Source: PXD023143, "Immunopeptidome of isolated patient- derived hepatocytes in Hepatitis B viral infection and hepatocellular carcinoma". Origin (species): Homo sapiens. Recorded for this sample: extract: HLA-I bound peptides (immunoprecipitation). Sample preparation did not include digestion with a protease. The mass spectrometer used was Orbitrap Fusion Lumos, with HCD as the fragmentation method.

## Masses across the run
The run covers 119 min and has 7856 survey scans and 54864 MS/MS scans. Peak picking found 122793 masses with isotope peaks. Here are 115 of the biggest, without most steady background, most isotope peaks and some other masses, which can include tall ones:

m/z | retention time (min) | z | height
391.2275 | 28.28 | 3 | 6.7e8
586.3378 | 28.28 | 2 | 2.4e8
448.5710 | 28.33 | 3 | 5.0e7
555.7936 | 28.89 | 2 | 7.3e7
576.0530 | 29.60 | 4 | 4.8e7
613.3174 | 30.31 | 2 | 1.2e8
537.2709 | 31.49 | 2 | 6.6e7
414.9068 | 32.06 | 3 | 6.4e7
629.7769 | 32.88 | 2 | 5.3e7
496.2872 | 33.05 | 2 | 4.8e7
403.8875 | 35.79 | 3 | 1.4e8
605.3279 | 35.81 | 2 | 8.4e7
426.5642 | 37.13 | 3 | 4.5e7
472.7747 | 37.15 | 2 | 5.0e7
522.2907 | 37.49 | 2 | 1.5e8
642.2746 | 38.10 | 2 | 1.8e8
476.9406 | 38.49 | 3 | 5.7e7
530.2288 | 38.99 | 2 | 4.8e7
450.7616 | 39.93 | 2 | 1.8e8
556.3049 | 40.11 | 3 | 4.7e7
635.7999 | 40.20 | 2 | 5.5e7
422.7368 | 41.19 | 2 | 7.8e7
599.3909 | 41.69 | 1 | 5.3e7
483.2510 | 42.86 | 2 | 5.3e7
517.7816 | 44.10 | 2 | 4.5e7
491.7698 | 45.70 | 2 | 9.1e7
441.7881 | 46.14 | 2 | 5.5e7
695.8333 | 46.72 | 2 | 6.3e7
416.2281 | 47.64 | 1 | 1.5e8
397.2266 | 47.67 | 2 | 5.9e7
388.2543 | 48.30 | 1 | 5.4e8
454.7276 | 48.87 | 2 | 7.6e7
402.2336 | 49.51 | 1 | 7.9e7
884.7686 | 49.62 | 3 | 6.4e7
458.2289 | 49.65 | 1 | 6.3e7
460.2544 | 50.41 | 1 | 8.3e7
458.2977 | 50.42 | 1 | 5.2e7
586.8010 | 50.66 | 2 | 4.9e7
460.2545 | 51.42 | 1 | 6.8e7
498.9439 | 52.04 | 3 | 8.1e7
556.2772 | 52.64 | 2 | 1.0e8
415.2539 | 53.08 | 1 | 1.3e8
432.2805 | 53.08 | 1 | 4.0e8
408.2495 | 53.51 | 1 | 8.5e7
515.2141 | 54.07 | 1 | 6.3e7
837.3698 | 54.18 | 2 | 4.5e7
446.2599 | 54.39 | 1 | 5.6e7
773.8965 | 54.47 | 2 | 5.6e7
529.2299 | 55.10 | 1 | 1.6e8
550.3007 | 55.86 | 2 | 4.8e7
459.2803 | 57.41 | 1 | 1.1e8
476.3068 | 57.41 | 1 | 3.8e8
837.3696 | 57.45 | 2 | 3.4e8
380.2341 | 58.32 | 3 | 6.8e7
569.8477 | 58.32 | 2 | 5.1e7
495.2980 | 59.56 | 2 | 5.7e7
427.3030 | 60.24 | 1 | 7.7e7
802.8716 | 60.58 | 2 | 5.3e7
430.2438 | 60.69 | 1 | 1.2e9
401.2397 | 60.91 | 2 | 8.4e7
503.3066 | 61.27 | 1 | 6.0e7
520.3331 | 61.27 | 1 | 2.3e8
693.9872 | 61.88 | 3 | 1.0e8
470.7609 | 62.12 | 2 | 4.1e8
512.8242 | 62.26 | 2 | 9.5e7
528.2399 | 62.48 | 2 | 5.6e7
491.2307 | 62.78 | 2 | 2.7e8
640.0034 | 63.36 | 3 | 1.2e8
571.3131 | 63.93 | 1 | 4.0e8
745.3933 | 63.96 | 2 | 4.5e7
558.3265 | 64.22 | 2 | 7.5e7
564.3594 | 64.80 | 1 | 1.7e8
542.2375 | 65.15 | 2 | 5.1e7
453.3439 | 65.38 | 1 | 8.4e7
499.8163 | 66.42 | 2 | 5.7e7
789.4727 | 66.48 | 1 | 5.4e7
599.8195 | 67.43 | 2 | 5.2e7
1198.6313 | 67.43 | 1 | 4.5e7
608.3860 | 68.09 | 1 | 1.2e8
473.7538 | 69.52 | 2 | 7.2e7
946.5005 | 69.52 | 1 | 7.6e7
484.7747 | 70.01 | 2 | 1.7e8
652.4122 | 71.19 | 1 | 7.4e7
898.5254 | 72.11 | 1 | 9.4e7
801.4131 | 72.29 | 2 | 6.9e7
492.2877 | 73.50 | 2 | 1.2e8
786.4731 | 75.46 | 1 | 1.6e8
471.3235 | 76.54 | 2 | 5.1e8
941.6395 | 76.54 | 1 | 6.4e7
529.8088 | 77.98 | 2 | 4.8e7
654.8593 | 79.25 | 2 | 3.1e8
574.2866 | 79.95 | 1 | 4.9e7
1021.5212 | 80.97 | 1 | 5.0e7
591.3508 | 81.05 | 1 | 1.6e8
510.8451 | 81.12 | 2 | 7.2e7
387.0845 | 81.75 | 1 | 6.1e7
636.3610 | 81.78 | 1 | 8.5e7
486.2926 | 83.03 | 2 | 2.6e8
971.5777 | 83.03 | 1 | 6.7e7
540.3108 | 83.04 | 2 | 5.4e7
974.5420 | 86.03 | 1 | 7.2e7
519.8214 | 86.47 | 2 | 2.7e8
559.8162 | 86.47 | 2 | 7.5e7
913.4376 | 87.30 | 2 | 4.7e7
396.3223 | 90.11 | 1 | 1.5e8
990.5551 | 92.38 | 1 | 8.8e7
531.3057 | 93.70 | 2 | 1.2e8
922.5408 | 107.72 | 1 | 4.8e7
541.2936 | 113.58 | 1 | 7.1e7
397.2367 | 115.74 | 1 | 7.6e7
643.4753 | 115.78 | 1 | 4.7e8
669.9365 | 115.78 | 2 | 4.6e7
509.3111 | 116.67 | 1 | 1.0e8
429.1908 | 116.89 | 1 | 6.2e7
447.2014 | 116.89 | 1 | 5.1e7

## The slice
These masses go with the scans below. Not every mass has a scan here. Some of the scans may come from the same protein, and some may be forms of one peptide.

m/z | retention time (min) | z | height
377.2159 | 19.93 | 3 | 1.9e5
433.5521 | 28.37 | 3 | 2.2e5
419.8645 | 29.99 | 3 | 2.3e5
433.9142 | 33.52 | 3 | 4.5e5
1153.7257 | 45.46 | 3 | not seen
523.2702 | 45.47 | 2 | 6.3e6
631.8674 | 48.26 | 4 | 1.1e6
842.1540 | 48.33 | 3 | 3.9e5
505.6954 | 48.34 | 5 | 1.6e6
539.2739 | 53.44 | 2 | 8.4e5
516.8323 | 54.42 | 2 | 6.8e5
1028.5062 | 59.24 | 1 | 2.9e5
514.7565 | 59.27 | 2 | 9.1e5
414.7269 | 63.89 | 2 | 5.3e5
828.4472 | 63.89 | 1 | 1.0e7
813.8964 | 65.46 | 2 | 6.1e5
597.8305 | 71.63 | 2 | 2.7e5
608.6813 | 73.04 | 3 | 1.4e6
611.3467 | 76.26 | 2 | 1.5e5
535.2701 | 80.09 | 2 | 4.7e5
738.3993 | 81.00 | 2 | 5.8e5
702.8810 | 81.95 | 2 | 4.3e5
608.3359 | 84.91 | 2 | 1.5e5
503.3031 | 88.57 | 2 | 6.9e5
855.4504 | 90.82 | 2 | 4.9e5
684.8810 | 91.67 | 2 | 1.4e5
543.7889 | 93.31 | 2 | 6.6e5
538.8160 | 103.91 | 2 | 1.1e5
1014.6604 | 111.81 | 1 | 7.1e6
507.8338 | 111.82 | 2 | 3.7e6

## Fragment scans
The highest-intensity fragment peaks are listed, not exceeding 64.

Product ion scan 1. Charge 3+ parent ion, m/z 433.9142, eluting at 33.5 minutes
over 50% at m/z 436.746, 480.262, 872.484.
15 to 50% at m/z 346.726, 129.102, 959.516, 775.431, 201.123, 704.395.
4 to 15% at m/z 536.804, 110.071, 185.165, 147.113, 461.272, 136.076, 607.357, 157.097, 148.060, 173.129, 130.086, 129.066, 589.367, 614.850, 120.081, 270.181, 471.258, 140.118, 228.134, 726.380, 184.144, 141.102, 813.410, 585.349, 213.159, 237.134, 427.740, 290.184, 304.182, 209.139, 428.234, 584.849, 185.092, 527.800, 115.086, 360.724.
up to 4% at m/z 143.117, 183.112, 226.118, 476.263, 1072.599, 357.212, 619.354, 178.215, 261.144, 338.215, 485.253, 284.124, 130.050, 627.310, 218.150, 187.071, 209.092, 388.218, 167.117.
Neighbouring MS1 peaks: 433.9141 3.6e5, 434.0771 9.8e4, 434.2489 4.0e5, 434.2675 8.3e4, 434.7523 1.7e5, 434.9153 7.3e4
Peptide: NILSPVQDGTKK (90%)
Peak identities: y1 at 147.113 | y7 at 775.431 | y7 2+ at 388.218 | y8 at 872.484 | y8 2+ at 436.746 | y9 at 959.516 | y9 2+ at 480.262 | y10 at 1072.599 | y10 2+ at 536.804 | b2 at 228.134 | y1-H2O at 129.102 | y1-NH3 at 130.086 | y8-H2O 2+ at 427.740 | y9-H2O 2+ at 471.258 | y10-H2O 2+ at 527.800 | precursor-NH3 3+ at 428.234 | int(SP-CO) at 157.097 | int(LS-CO) at 173.129 | int(LS-H2O) at 183.112 | int(SP) at 185.092 | int(LS) at 201.123

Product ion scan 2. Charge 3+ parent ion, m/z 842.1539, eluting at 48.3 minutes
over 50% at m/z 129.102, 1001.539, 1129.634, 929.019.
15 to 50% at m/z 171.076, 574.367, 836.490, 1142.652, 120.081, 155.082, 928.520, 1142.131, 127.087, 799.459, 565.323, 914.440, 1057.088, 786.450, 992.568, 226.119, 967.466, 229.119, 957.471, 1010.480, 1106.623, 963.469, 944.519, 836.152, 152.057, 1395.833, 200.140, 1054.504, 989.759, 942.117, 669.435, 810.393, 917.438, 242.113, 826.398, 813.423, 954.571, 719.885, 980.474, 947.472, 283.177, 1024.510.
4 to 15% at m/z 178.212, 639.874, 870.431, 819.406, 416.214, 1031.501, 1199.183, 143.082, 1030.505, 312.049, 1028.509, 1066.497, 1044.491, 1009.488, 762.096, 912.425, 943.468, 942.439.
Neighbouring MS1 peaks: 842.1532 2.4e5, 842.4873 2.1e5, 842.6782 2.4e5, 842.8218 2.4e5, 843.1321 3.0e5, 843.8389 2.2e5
Peptide: KLAVEKGIDLTQVKGTGPDGRITK (90%)
Peak identities: y5 at 574.367 | y7 at 786.450 | y9 at 944.519 | y10 at 1001.539 | y11 at 1129.634 | y11 2+ at 565.323 | y18 2+ at 928.520 | y19 2+ at 992.568 | y20 2+ at 1057.088 | y21 2+ at 1106.623 | y22 2+ at 1142.131 | y23 3+ at 799.459 | b6 at 669.435 | b9 at 954.571 | b13 at 1395.833 | y1-H2O at 129.102 | b12-H2O 2+ at 639.874 | precursor-H2O 3+ at 836.152 | precursor-NH3 3+ at 836.490 | y18 2+ isotope at 929.019

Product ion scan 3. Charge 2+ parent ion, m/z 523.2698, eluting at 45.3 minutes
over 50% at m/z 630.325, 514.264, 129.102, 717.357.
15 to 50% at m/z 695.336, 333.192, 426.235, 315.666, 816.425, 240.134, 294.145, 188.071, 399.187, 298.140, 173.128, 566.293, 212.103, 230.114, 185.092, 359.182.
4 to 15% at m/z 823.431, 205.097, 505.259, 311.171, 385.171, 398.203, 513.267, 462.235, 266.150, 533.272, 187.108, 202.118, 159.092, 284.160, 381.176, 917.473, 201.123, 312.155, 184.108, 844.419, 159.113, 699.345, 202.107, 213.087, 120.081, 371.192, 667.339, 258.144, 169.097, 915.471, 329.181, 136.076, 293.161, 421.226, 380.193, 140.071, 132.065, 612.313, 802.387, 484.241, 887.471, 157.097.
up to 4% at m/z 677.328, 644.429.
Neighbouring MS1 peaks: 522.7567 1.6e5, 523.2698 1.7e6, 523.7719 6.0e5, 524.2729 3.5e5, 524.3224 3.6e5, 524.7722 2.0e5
Peptide: QTVSPAEKW (99%)
Peak identities: y1 at 205.097 | y2 at 333.192 | y3 at 462.235 | y4 at 533.272 | y5 at 630.325 | y5 2+ at 315.666 | y6 at 717.357 | y6 2+ at 359.182 | y7 at 816.425 | y8 at 917.473 | b2 at 230.114 | b3 at 329.181 | b5 at 513.267 | b8 2+ at 421.226 | y5-H2O at 612.313 | y6-H2O at 699.345 | b2-H2O at 212.103 | b2-NH3 at 213.087 | b3-H2O at 311.171 | b3-NH3 at 312.155 | b4-H2O at 398.203 | b4-NH3 at 399.187 | b6-H2O at 566.293 | b7-H2O at 695.336 | b8-H2O at 823.431 | a2 at 202.118 | precursor-H2O 2+ at 514.264 | int(SP-CO) at 157.097 | int(VS-CO) at 159.113 | int(PA) at 169.097 | int(TV-CO) at 173.128 | int(SP) at 185.092 | int(VS) at 187.108 | int(TV) at 201.123 | int(EK-H2O) at 240.134 | int(EK) at 258.144 | int(VSP-H2O) at 266.150 | int(VSP) at 284.160 | int(PAE) at 298.140 | int(SPAE) at 385.171 | int(PAEK) at 426.235 | imm(W) at 159.092

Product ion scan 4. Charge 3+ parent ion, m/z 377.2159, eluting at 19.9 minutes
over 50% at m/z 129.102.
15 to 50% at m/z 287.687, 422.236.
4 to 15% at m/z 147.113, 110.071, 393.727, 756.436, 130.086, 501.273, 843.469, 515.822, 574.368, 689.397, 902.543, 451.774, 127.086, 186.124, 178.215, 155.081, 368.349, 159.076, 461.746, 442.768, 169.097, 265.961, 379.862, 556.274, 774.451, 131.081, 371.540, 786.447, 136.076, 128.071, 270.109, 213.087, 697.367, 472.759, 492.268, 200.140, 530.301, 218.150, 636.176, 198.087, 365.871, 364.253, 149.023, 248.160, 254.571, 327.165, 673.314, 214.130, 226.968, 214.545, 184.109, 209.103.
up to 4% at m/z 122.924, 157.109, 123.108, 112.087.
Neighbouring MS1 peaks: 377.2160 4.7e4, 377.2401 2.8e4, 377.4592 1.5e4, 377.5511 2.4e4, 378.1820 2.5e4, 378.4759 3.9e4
Peptide: KGTGPDGRITK (99%)
Peak identities: y1 at 147.113 | y2 at 248.160 | y5 at 574.368 | y5 2+ at 287.687 | y6 at 689.397 | y7 at 786.447 | y7 2+ at 393.727 | y8 at 843.469 | y8 2+ at 422.236 | y9 2+ at 472.759 | y10 2+ at 501.273 | b2 at 186.124 | b6 at 556.274 | b10 2+ at 492.268 | y1-H2O at 129.102 | y1-NH3 at 130.086 | b2-NH3 at 169.097 | b4-NH3 at 327.165 | precursor-NH3 3+ at 371.540 | int(GPD) at 270.109 | imm(R-NH3) at 112.087

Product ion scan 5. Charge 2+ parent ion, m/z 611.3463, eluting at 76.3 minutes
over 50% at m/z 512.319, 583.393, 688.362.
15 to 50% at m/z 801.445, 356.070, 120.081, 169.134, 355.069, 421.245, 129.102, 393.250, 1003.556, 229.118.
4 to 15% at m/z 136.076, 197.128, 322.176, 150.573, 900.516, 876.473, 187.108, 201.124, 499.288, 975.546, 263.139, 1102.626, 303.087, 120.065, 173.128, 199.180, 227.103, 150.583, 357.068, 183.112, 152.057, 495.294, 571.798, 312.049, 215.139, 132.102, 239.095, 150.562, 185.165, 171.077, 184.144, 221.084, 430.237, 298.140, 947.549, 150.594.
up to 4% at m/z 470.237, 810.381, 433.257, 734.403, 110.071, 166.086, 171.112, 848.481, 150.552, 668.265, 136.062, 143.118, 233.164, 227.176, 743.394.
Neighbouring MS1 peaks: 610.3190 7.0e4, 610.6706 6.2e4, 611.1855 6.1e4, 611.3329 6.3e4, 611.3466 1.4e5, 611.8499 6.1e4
Peptide: [-17.0265]-QLPVLPRSEVT (99%)
Peak identities: y1 at 120.065 | y6 at 688.362 | y7 at 801.445 | y8 at 900.516 | y9 2+ at 499.288 | b3 at 322.176 | b4 at 421.245 | b9 at 1003.556 | b10 at 1102.626 | y2-H2O at 201.124 | a2 at 197.128 | a4 at 393.250 | int(PRSE) at 470.237

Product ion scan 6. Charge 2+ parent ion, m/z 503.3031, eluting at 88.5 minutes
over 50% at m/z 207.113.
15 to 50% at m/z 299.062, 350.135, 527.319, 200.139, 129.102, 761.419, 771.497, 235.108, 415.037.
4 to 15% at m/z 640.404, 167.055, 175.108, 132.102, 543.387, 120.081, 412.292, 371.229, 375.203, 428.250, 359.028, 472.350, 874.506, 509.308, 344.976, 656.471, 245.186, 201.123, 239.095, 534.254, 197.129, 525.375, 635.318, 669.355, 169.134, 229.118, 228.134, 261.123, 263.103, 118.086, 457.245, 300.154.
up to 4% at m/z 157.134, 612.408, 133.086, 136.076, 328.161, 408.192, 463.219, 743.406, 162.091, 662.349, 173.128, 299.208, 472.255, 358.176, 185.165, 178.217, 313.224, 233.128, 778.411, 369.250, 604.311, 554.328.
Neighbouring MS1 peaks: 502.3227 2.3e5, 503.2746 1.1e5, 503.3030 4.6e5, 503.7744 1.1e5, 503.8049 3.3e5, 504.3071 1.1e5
Peptide: SFDLAKVLL (99%)
Peak identities: y1 at 132.102 | y2 at 245.186 | y4 at 472.350 | y5 at 543.387 | y6 at 656.471 | y7 at 771.497 | b2 at 235.108 | b3 at 350.135 | b4 at 463.219 | b5 at 534.254 | b6 at 662.349 | b7 at 761.419 | b8 at 874.506 | b7-H2O at 743.406 | a2 at 207.113 | int(AK) at 200.139 | int(DL-CO) at 201.123 | int(DL) at 229.118 | int(FD) at 263.103 | int(AKV) at 299.208 | int(DLA) at 300.154 | int(LAK) at 313.224 | int(LAKV) at 412.292 | int(DLAK) at 428.250 | imm(F) at 120.081

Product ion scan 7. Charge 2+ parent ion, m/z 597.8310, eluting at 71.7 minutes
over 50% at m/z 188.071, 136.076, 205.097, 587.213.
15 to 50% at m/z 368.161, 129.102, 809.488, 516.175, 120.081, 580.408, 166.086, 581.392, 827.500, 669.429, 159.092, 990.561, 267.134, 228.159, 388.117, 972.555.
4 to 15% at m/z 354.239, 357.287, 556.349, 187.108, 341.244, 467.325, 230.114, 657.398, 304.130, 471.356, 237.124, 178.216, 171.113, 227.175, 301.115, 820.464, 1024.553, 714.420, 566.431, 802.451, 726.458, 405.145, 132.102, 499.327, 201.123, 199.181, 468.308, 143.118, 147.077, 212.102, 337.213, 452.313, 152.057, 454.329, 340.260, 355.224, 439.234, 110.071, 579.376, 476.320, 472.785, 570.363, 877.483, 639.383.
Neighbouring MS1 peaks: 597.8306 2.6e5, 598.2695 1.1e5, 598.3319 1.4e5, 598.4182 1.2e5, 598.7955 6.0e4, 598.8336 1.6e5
Peptide: VAKGSLIGTYW (99%)
Peak identities: y1 at 205.097 | y2 at 368.161 | y9 at 1024.553 | b2 at 171.113 | b6 at 556.349 | b7 at 669.429 | b8 at 726.458 | b9 at 827.500 | b10 at 990.561 | b9-H2O at 809.488 | b10-H2O at 972.555 | a2 at 143.118 | imm(Y) at 136.076 | imm(W) at 159.092

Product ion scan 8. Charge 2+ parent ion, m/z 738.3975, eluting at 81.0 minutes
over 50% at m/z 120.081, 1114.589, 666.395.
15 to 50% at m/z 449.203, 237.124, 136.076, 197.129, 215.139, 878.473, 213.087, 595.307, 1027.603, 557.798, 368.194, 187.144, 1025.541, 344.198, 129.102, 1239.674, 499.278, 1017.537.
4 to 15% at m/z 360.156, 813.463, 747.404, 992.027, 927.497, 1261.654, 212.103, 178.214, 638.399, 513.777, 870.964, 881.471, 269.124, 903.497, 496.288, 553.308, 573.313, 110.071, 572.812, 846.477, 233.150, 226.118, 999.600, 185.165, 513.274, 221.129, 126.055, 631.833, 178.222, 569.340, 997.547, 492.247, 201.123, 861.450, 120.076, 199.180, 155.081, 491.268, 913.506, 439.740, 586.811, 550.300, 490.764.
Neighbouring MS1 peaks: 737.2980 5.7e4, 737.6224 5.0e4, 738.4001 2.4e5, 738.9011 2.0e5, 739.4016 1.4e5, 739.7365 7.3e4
Peptide: LTFPNGVKGLPDFA (99%)
Peak identities: y2 at 237.124 | y4 at 449.203 | y7 at 747.404 | y8 at 846.477 | y9 at 903.497 | y10 at 1017.537 | y11 at 1114.589 | y11 2+ at 557.798 | y12 at 1261.654 | b2 at 215.139 | b10 at 1027.603 | b12 at 1239.674 | b2-H2O at 197.129 | b3-H2O at 344.198 | a2 at 187.144 | a10 at 999.600 | int(PN) at 212.103 | int(PD) at 213.087 | int(PNG) at 269.124 | int(PDF) at 360.156 | int(PNGV) at 368.194 | int(PNGVK) at 496.288 | int(PNGVKG) at 553.308 | imm(F) at 120.081

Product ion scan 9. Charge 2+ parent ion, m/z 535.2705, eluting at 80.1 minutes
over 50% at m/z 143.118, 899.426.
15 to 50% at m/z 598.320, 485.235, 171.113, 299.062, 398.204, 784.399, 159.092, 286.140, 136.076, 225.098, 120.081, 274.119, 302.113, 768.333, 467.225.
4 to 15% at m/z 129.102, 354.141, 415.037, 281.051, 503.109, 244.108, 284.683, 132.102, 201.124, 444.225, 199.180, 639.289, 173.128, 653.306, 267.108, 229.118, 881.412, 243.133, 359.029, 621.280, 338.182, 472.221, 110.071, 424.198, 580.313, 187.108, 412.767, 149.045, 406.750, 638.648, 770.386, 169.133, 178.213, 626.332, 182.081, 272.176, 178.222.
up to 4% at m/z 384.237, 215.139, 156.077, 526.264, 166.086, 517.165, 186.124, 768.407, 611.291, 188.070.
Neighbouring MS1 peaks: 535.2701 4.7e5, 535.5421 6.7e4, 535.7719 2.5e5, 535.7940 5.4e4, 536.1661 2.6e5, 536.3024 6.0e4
Peptide: GLDWLSHEL (99%)
Peak identities: y1 at 132.102 | y3 at 398.204 | y4 at 485.235 | y5 at 598.320 | y6 at 784.399 | y7 at 899.426 | b2 at 171.113 | b3 at 286.140 | b4 at 472.221 | y2-H2O at 243.133 | y4-H2O at 467.225 | y5-H2O at 580.313 | y7-H2O at 881.412 | a2 at 143.118 | a4 at 444.225 | precursor-H2O 2+ at 526.264 | int(LS-CO) at 173.128 | int(LS) at 201.124 | int(SH) at 225.098 | int(LD) at 229.118 | int(HE) at 267.108 | int(DW-CO) at 274.119 | int(DW) at 302.113 | int(LSH) at 338.182 | int(SHE) at 354.141 | imm(H) at 110.071 | imm(W) at 159.092

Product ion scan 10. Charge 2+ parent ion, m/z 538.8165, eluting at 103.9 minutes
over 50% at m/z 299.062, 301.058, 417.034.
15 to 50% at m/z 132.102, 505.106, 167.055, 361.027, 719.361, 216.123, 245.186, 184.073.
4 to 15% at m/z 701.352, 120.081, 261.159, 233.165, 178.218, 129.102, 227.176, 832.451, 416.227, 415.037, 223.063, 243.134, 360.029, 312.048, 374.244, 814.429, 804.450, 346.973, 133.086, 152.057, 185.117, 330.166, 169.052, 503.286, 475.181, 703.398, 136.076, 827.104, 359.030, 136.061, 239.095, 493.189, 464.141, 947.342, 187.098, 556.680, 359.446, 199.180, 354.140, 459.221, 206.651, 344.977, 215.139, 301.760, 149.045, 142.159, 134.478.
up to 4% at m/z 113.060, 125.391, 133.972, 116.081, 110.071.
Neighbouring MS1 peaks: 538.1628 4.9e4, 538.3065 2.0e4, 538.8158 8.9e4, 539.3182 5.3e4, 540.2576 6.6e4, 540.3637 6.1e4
Peptide: FLLESELLL (99%)
Peak identities: y1 at 132.102 | y2 at 245.186 | b2 at 261.159 | b3 at 374.244 | b4 at 503.286 | b6 at 719.361 | b7 at 832.451 | y2-H2O at 227.176 | b6-H2O at 701.352 | b7-H2O at 814.429 | a2 at 233.165 | a7 at 804.450 | int(LES) at 330.166 | imm(F) at 120.081

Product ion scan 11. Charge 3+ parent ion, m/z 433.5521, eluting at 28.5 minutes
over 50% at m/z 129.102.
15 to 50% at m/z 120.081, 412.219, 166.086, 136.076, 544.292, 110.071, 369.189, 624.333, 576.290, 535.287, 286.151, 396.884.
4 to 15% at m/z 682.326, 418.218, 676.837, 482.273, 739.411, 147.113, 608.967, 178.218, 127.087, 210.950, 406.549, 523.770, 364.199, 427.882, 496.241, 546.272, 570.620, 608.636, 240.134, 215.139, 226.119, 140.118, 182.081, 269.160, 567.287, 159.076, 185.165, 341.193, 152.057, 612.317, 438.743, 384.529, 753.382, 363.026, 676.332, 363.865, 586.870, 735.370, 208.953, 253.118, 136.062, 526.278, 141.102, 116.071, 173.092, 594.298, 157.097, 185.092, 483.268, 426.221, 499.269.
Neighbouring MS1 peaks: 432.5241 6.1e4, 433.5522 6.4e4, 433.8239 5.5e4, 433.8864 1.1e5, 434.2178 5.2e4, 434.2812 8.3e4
Peptide: REM[+15.9949]LEKKDSF (99%)
Peak identities: y1 at 166.086 | y2 at 253.118 | y4 at 496.241 | y5 at 624.333 | y6 at 753.382 | b2 at 286.151 | b4 at 546.272 | b8 2+ at 523.770 | b9 2+ at 567.287 | y6-H2O at 735.370 | b3-CH4SO at 369.189 | b4-CH4SO at 482.273 | b6-CH4SO at 739.411 | precursor-CH4SO 3+ at 412.219 | precursor-NH3 3+ at 427.882 | imm(F) at 120.081

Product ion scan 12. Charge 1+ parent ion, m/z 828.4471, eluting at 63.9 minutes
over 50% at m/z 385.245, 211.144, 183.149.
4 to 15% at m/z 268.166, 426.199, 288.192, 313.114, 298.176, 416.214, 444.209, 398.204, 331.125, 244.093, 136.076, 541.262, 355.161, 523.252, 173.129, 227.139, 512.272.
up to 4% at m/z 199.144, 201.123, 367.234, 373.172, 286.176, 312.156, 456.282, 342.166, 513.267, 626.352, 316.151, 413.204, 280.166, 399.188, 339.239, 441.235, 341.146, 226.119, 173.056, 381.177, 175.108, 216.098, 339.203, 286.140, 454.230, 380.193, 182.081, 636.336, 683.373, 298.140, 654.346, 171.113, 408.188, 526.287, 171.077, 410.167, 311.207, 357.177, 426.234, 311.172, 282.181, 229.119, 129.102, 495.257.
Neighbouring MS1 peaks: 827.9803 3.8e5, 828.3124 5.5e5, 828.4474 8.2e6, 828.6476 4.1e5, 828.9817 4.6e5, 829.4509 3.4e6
Peptide: SLDGAPIGV (99%)
Peak identities: y2 at 175.108 | y3 at 288.192 | y4 at 385.245 | y5 at 456.282 | b2 at 201.123 | b3 at 316.151 | b4 at 373.172 | b5 at 444.209 | b6 at 541.262 | b7 at 654.346 | y4-H2O at 367.234 | b4-H2O at 355.161 | b5-H2O at 426.199 | b6-H2O at 523.252 | b7-H2O at 636.336 | a2 at 173.129 | a5 at 416.214 | a6 at 513.267 | a7 at 626.352 | int(GAP) at 226.119 | int(DGA) at 244.093 | int(PIG) at 268.166 | int(API) at 282.181 | int(LDG) at 286.140 | int(GAPI) at 339.203 | int(DGAP) at 341.146 | int(LDGA) at 357.177

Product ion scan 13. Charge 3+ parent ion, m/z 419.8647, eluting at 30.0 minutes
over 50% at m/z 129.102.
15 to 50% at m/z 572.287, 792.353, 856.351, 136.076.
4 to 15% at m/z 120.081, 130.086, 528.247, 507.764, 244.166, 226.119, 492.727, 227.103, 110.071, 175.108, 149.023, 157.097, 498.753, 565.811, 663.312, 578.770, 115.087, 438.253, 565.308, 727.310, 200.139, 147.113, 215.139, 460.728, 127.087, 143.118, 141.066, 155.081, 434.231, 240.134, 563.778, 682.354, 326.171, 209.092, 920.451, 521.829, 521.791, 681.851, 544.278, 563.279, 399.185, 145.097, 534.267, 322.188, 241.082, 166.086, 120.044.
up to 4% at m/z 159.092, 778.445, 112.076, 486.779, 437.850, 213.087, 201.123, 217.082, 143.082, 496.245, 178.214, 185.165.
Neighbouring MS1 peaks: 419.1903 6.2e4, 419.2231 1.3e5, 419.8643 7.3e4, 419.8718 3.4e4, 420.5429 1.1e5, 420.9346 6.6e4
Peptide: TTAKEEM[+15.9949]ERF (99%)
Peak identities: y1 at 166.086 | y2 at 322.188 | y3 2+ at 226.119 | y5 at 727.310 | y6 at 856.351 | y7 2+ at 492.727 | y8 2+ at 528.247 | y9 2+ at 578.770 | y4-CH4SO at 534.267 | y5-CH4SO at 663.312 | y6-CH4SO at 792.353 | y7-CH4SO at 920.451 | y7-CH4SO 2+ at 460.728 | y8-CH4SO 2+ at 496.245 | a2 at 175.108 | imm(F) at 120.081

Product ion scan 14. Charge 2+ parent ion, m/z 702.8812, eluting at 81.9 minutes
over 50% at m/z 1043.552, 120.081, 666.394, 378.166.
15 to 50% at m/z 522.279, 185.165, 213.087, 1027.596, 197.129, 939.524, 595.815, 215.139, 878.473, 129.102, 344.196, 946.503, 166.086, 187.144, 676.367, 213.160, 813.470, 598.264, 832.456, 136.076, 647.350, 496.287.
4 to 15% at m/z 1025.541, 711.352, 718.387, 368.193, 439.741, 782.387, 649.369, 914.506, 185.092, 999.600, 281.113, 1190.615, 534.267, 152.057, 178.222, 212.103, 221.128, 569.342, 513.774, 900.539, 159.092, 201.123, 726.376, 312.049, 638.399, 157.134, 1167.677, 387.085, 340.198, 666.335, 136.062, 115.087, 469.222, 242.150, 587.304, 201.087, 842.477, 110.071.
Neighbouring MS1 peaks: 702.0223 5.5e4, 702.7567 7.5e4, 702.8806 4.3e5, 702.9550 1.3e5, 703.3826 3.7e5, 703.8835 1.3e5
Against scan 8, this peptide measures about 71.03 Da lighter. The peaks in common include that scan's b2 and b10. Moved by the same mass: scan 8's y2 to 166.086 (y1 here), y4 to 378.166 (y3 here), y7 to 676.367 (y6 here), y9 to 832.456 (y8 here), y10 to 946.503 (y9 here).
Peptide: LTFPNGVKGLPDF (99%)
Peak identities: y1 at 166.086 | y2 at 281.113 | y3 at 378.166 | y6 at 676.367 | y8 at 832.456 | y9 at 946.503 | y10 at 1043.552 | y10 2+ at 522.279 | y11 at 1190.615 | y11 2+ at 595.815 | b2 at 215.139 | b9 at 914.506 | b10 at 1027.596 | y10-H2O at 1025.541 | y11-NH3 2+ at 587.304 | b2-H2O at 197.129 | b3-H2O at 344.196 | a2 at 187.144 | a10 at 999.600 | int(PD-CO) at 185.092 | int(PN) at 212.103 | int(PD) at 213.087 | int(PNGV) at 368.193 | int(PNGVK) at 496.287 | imm(F) at 120.081

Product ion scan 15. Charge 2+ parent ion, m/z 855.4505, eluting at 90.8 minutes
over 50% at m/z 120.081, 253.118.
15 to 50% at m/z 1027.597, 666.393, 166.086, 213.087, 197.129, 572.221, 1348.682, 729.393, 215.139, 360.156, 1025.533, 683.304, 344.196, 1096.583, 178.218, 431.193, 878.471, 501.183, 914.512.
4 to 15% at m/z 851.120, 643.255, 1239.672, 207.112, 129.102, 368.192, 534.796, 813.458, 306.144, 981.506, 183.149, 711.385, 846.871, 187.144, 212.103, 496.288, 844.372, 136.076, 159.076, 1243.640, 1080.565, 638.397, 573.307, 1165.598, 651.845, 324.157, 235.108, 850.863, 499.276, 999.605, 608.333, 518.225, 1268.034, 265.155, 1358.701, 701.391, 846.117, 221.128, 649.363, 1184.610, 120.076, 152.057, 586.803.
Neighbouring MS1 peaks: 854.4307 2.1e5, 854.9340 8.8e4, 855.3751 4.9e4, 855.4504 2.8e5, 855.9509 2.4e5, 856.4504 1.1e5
Compared with scan 8, the neutral mass is about 234.11 Da heavier. Recurring here: scan 8's b2, b10 and b12. Moved by the same mass: scan 8's y4 to 683.304 (y6 here), y7 to 981.506 (y9 here), y8 to 1080.565 (y10 here), y11 to 1348.682 (y13 here).
Peptide: LTFPNGVKGLPDFASF (99%)
Peak identities: y1 at 166.086 | y2 at 253.118 | y3 at 324.157 | y6 at 683.304 | y9 at 981.506 | y10 at 1080.565 | y13 at 1348.682 | b2 at 215.139 | b5 at 573.307 | b7 at 729.393 | b9 at 914.512 | b10 at 1027.597 | b12 at 1239.672 | y2-H2O at 235.108 | y3-H2O at 306.144 | b2-H2O at 197.129 | b3-H2O at 344.196 | b7-H2O at 711.385 | a2 at 187.144 | a10 at 999.605 | int(AS) at 159.076 | int(PN) at 212.103 | int(PD) at 213.087 | int(PDF) at 360.156 | int(PNGV) at 368.192 | int(PDFA) at 431.193 | int(PNGVK) at 496.288 | int(PDFAS) at 518.225 | imm(F) at 120.081

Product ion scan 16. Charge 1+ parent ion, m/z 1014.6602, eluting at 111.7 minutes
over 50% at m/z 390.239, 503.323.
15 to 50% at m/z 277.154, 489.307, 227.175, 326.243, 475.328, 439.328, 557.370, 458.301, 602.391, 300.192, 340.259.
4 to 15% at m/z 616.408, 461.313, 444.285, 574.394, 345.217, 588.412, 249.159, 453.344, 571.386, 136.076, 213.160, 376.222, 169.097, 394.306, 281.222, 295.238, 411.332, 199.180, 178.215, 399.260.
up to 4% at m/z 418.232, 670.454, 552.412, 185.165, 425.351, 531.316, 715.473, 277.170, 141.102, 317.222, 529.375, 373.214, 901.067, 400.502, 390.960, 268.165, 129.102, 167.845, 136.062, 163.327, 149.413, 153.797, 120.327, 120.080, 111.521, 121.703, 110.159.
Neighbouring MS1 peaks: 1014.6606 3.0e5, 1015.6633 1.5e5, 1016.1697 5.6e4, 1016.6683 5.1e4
Peptide: LLYLLVPAL (98%)
Peak identities: y3 at 300.192 | y4 at 399.260 | b2 at 227.175 | b3 at 390.239 | b4 at 503.323 | b5 at 616.408 | b6 at 715.473 | a2 at 199.180 | a4 at 475.328 | a5 at 588.412 | int(VPA) at 268.165 | int(LLV) at 326.243 | int(YLLV) at 489.307 | imm(Y) at 136.076

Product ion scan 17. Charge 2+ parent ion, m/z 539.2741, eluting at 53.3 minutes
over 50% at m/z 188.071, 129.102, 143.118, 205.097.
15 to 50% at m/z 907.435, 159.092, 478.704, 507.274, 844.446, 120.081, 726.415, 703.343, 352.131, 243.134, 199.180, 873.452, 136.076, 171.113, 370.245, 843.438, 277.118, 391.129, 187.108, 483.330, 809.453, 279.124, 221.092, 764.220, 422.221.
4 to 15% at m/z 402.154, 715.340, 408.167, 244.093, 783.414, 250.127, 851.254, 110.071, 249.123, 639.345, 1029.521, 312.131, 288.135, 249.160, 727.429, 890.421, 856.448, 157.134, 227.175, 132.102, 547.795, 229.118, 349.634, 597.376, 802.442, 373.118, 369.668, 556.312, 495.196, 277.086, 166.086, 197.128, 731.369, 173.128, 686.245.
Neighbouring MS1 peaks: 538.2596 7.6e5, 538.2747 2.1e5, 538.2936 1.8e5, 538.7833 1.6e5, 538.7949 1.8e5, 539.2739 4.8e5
Peptide: AVKALNEM[+15.9949]W (99%)
Peak identities: y1 at 205.097 | y2 at 352.131 | y7 at 907.435 | b2 at 171.113 | b4 at 370.245 | b5 at 483.330 | b6 at 597.376 | b7 at 726.415 | b8 at 873.452 | y2-CH4SO at 288.135 | y6-CH4SO at 715.340 | y7-CH4SO at 843.438 | b8-CH4SO at 809.453 | a2 at 143.118 | precursor-CH4SO 2+ at 507.274 | int(NEM[+15.9949]-H2O) at 373.118 | int(NEM[+15.9949]) at 391.129 | imm(W) at 159.092

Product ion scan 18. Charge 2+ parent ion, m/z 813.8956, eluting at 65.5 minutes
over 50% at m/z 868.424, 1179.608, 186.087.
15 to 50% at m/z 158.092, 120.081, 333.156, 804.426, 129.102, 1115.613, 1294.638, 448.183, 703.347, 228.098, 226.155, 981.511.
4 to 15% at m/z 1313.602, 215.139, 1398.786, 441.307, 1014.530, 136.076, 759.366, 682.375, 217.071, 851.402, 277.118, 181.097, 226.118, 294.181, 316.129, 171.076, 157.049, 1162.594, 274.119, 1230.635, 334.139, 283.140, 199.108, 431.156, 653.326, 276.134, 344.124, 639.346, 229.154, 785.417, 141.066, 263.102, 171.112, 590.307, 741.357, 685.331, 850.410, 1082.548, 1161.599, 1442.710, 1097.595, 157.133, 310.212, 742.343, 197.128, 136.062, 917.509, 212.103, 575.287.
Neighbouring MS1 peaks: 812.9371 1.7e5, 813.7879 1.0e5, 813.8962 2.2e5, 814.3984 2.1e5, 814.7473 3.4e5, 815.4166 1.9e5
Peptide: NAFDPTLPKTM[+15.9949]TQF (90%)
Peak identities: y7 at 868.424 | y8 at 981.511 | y9 at 1082.548 | y10 at 1179.608 | y10 2+ at 590.307 | y11 at 1294.638 | b2 at 186.087 | b3 at 333.156 | b4 at 448.183 | b7 at 759.366 | y2-H2O at 276.134 | y2-NH3 at 277.118 | y7-CH4SO at 804.426 | y7-H2O at 850.410 | y7-NH3 at 851.402 | y8-CH4SO at 917.509 | y10-CH4SO at 1115.613 | y10-H2O at 1161.599 | y11-CH4SO at 1230.635 | b3-NH3 at 316.129 | b4-NH3 at 431.156 | b7-H2O at 741.357 | b7-NH3 at 742.343 | a2 at 158.092 | int(PT-CO) at 171.112 | int(PT-H2O) at 181.097 | int(TL-H2O) at 197.128 | int(PT) at 199.108 | int(TL) at 215.139 | int(PK) at 226.155 | int(FD) at 263.102 | int(AFD) at 334.139 | int(PKTM[+15.9949]T) at 575.287 | int(PKTM[+15.9949]TQ) at 703.347 | imm(F) at 120.081 | y10-H2O isotope at 1162.594

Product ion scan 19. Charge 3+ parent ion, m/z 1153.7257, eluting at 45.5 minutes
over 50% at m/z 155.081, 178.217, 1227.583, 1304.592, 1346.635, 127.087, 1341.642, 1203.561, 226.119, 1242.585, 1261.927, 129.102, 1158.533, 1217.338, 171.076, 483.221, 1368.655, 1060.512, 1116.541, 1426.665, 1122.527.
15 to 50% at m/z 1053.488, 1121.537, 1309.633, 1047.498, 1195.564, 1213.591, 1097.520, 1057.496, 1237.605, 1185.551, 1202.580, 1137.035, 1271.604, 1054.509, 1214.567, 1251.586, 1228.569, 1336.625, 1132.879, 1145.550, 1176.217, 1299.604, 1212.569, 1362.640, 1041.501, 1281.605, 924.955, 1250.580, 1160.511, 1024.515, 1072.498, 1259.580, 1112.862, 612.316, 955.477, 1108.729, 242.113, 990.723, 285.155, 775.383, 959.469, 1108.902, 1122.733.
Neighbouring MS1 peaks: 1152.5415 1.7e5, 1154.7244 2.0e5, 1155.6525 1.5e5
Peptide: unknown

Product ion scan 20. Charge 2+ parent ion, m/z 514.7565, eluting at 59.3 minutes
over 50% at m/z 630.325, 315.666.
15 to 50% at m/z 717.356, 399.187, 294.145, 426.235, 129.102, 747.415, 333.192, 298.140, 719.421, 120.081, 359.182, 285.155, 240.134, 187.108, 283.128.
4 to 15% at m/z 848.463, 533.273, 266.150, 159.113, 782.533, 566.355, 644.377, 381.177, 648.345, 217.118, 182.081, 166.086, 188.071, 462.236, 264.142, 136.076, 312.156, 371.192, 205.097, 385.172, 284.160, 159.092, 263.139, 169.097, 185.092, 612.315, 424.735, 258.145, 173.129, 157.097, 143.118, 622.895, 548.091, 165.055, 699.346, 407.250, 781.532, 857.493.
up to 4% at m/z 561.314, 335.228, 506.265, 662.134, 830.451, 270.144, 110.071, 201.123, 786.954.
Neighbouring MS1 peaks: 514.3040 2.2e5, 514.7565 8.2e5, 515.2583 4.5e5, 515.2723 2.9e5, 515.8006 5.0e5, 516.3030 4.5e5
Compared with scan 3, this peptide measures about 17.03 Da lighter. The peaks in common include that scan's y1, y2, y3, y4, y5, y5 2+, y6 and y6 2+. Shifted by that mass: that scan's b3 to 312.156.
Peptide: [-17.0265]-QTVSPAEKW (99%)
Peak identities: y1 at 205.097 | y2 at 333.192 | y3 at 462.236 | y4 at 533.273 | y5 at 630.325 | y5 2+ at 315.666 | y6 at 717.356 | y6 2+ at 359.182 | b3 at 312.156 | b4 at 399.187 | y5-H2O at 612.315 | y6-H2O at 699.346 | b3-H2O at 294.145 | b4-H2O at 381.177 | a2 at 185.092 | a3 at 284.160 | a4 at 371.192 | int(VS-CO) at 159.113 | int(PA) at 169.097 | int(TV-CO) at 173.129 | int(VS) at 187.108 | int(TV) at 201.123 | int(EK-H2O) at 240.134 | int(EK) at 258.145 | int(PAE) at 298.140 | int(SPAE) at 385.172 | int(PAEK) at 426.235 | imm(W) at 159.092

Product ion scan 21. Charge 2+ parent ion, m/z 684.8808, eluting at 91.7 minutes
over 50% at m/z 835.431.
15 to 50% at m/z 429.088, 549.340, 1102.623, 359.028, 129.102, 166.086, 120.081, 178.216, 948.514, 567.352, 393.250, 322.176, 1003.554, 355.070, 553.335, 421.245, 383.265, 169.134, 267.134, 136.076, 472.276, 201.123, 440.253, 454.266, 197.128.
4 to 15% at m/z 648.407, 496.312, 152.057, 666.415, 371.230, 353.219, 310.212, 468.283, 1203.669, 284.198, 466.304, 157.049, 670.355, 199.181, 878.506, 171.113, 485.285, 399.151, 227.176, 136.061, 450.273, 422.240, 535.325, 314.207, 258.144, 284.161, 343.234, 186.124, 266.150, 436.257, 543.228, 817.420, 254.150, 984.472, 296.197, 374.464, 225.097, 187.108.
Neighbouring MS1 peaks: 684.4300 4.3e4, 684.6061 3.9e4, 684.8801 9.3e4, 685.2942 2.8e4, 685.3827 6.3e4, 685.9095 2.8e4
Relative to scan 5, the neutral mass is about 147.07 Da heavier. Recurring here: that scan's b3, b4, b9 and b10. Moved by the same mass: that scan's y1 to 267.134 (y2 here), y6 to 835.431 (y7 here), y7 to 948.514 (y8 here).
Peptide: [-17.0265]-QLPVLPRSEVTF (99%)
Peak identities: y1 at 166.086 | y2 at 267.134 | y7 at 835.431 | y8 at 948.514 | b3 at 322.176 | b4 at 421.245 | b9 at 1003.554 | b10 at 1102.623 | b11 at 1203.669 | y7-H2O at 817.420 | a2 at 197.128 | a4 at 393.250 | int(LPV) at 310.212 | int(PRSEVT) at 670.355 | imm(F) at 120.081

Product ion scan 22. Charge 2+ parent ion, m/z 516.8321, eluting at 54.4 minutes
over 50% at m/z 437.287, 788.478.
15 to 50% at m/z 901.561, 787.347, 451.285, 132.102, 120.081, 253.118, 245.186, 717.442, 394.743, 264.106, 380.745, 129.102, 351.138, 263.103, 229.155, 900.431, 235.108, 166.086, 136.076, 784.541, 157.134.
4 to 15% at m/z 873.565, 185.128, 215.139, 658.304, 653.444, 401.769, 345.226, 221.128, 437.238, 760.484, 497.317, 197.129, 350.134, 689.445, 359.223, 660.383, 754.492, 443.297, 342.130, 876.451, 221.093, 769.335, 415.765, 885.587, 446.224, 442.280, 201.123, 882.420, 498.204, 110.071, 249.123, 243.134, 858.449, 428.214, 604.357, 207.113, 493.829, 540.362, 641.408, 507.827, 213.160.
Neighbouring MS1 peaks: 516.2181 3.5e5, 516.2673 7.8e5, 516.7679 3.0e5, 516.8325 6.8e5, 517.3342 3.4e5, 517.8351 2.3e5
Peptide: FTKRAIALI (99%)
Peak identities: y1 at 132.102 | y2 at 245.186 | y7 at 784.541 | y8 at 885.587 | y8 2+ at 443.297 | b2 at 249.123 | b5 at 604.357 | b6 at 717.442 | b6 2+ at 359.223 | b7 at 788.478 | b7 2+ at 394.743 | b8 at 901.561 | b8 2+ at 451.285 | b8-H2O 2+ at 442.280 | a2 at 221.128 | a6 at 689.445 | a7 at 760.484 | a8 at 873.565 | precursor-H2O 2+ at 507.827 | imm(F) at 120.081

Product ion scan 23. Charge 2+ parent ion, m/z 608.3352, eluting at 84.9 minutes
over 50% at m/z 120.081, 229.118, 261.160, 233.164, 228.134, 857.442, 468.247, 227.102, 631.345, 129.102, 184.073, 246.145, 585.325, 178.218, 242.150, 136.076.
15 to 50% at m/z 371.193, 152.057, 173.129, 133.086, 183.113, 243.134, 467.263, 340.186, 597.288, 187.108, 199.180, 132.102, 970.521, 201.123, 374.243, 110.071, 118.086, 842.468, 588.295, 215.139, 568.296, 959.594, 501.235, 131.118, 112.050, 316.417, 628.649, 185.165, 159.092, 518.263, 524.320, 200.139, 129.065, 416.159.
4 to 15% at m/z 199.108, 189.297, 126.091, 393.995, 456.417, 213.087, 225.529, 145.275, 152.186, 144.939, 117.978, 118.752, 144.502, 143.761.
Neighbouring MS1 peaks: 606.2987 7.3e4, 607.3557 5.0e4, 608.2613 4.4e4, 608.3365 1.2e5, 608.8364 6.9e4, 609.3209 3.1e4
Peptide: FLLEQPEIQV (95%)
Peak identities: y1 at 118.086 | y2 at 246.145 | y5 at 585.325 | b2 at 261.160 | b3 at 374.243 | b5 at 631.345 | b7 at 857.442 | b8 at 970.521 | y2-H2O at 228.134 | y2-NH3 at 229.118 | y5-NH3 at 568.296 | a2 at 233.164 | int(PEI) at 340.186 | int(LEQ) at 371.193 | int(LEQP) at 468.247 | imm(F) at 120.081

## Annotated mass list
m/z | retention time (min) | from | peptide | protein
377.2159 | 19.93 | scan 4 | KGTGPDGRITK | DLAT
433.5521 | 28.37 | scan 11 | REM[+15.9949]LEKKDSF | ITPR2
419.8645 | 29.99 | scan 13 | TTAKEEM[+15.9949]ERF | SDHC
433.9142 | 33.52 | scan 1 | NILSPVQDGTKK | ITPR2
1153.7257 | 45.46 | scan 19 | unknown | -
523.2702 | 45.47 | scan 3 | QTVSPAEKW | FSCN1
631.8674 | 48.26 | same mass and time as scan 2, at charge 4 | KLAVEKGIDLTQVKGTGPDGRITK | DLAT
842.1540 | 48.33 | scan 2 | KLAVEKGIDLTQVKGTGPDGRITK | DLAT
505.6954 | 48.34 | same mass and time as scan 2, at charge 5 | KLAVEKGIDLTQVKGTGPDGRITK | DLAT
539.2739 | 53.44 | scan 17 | AVKALNEM[+15.9949]W | PDS5A (or a close relative)
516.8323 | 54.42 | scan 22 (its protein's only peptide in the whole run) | FTKRAIALI | ARSB (rests on one peptide)
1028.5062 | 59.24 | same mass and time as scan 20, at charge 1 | [-17.0265]-QTVSPAEKW | FSCN1
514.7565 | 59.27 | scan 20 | [-17.0265]-QTVSPAEKW | FSCN1
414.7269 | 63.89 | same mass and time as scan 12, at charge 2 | SLDGAPIGV | EPB41L2
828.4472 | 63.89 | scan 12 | SLDGAPIGV | EPB41L2
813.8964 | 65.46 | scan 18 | NAFDPTLPKTM[+15.9949]TQF | FAHD2A (or a close relative)
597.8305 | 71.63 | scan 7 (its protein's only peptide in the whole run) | VAKGSLIGTYW | TECPR2 (rests on one peptide)
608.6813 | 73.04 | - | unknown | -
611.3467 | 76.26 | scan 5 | [-17.0265]-QLPVLPRSEVT | FAHD2A
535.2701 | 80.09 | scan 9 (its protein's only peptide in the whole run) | GLDWLSHEL | ARF5 (rests on one peptide)
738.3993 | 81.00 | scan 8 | LTFPNGVKGLPDFA | DECR2
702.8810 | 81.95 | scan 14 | LTFPNGVKGLPDF | DECR2
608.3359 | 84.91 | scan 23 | FLLEQPEIQV | SERPINF2
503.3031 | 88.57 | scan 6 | SFDLAKVLL | PDS5A
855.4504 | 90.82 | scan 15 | LTFPNGVKGLPDFASF | DECR2
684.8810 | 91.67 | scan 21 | [-17.0265]-QLPVLPRSEVTF | FAHD2A
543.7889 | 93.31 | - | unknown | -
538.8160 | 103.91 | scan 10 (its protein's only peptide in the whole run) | FLLESELLL | ZBTB47 (rests on one peptide)
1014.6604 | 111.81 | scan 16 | LLYLLVPAL | C1R
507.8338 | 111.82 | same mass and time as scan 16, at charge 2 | LLYLLVPAL | C1R

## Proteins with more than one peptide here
- Scans 1 and 11: 2 peptides of Inositol 1,4,5-trisphosphate-gated calcium channel ITPR2 (ITPR2, Q14571). These scans cover residues 1157-1168 and 1679-1688 of its 2701 residues.
- Scans 2 and 4: 2 peptides of Dihydrolipoyllysine-residue acetyltransferase component of pyruvate dehydrogenase complex, mitochondrial (DLAT, P10515). These scans cover residues 363-386 of its 647 residues.
- Scans 5, 18 and 21: 3 peptides of Oxaloacetate tautomerase FAHD2A, mitochondrial (FAHD2A, Q96GK7). These scans cover residues 56-69 and 87-98 of its 314 residues. 1 of the peptides could also come from a close relative.
- Scans 6 and 17: 2 peptides of Sister chromatid cohesion protein PDS5 homolog A (PDS5A, Q29RF7). These scans cover residues 224-232 and 498-506 of its 1337 residues. 1 of the peptides could also come from a close relative.
- Scans 8, 14 and 15: 3 peptides of Peroxisomal 2,4-dienoyl-CoA reductase [(3E)-enoyl-CoA-producing] (DECR2, Q9NUI1). These scans cover residues 273-288 of its 292 residues.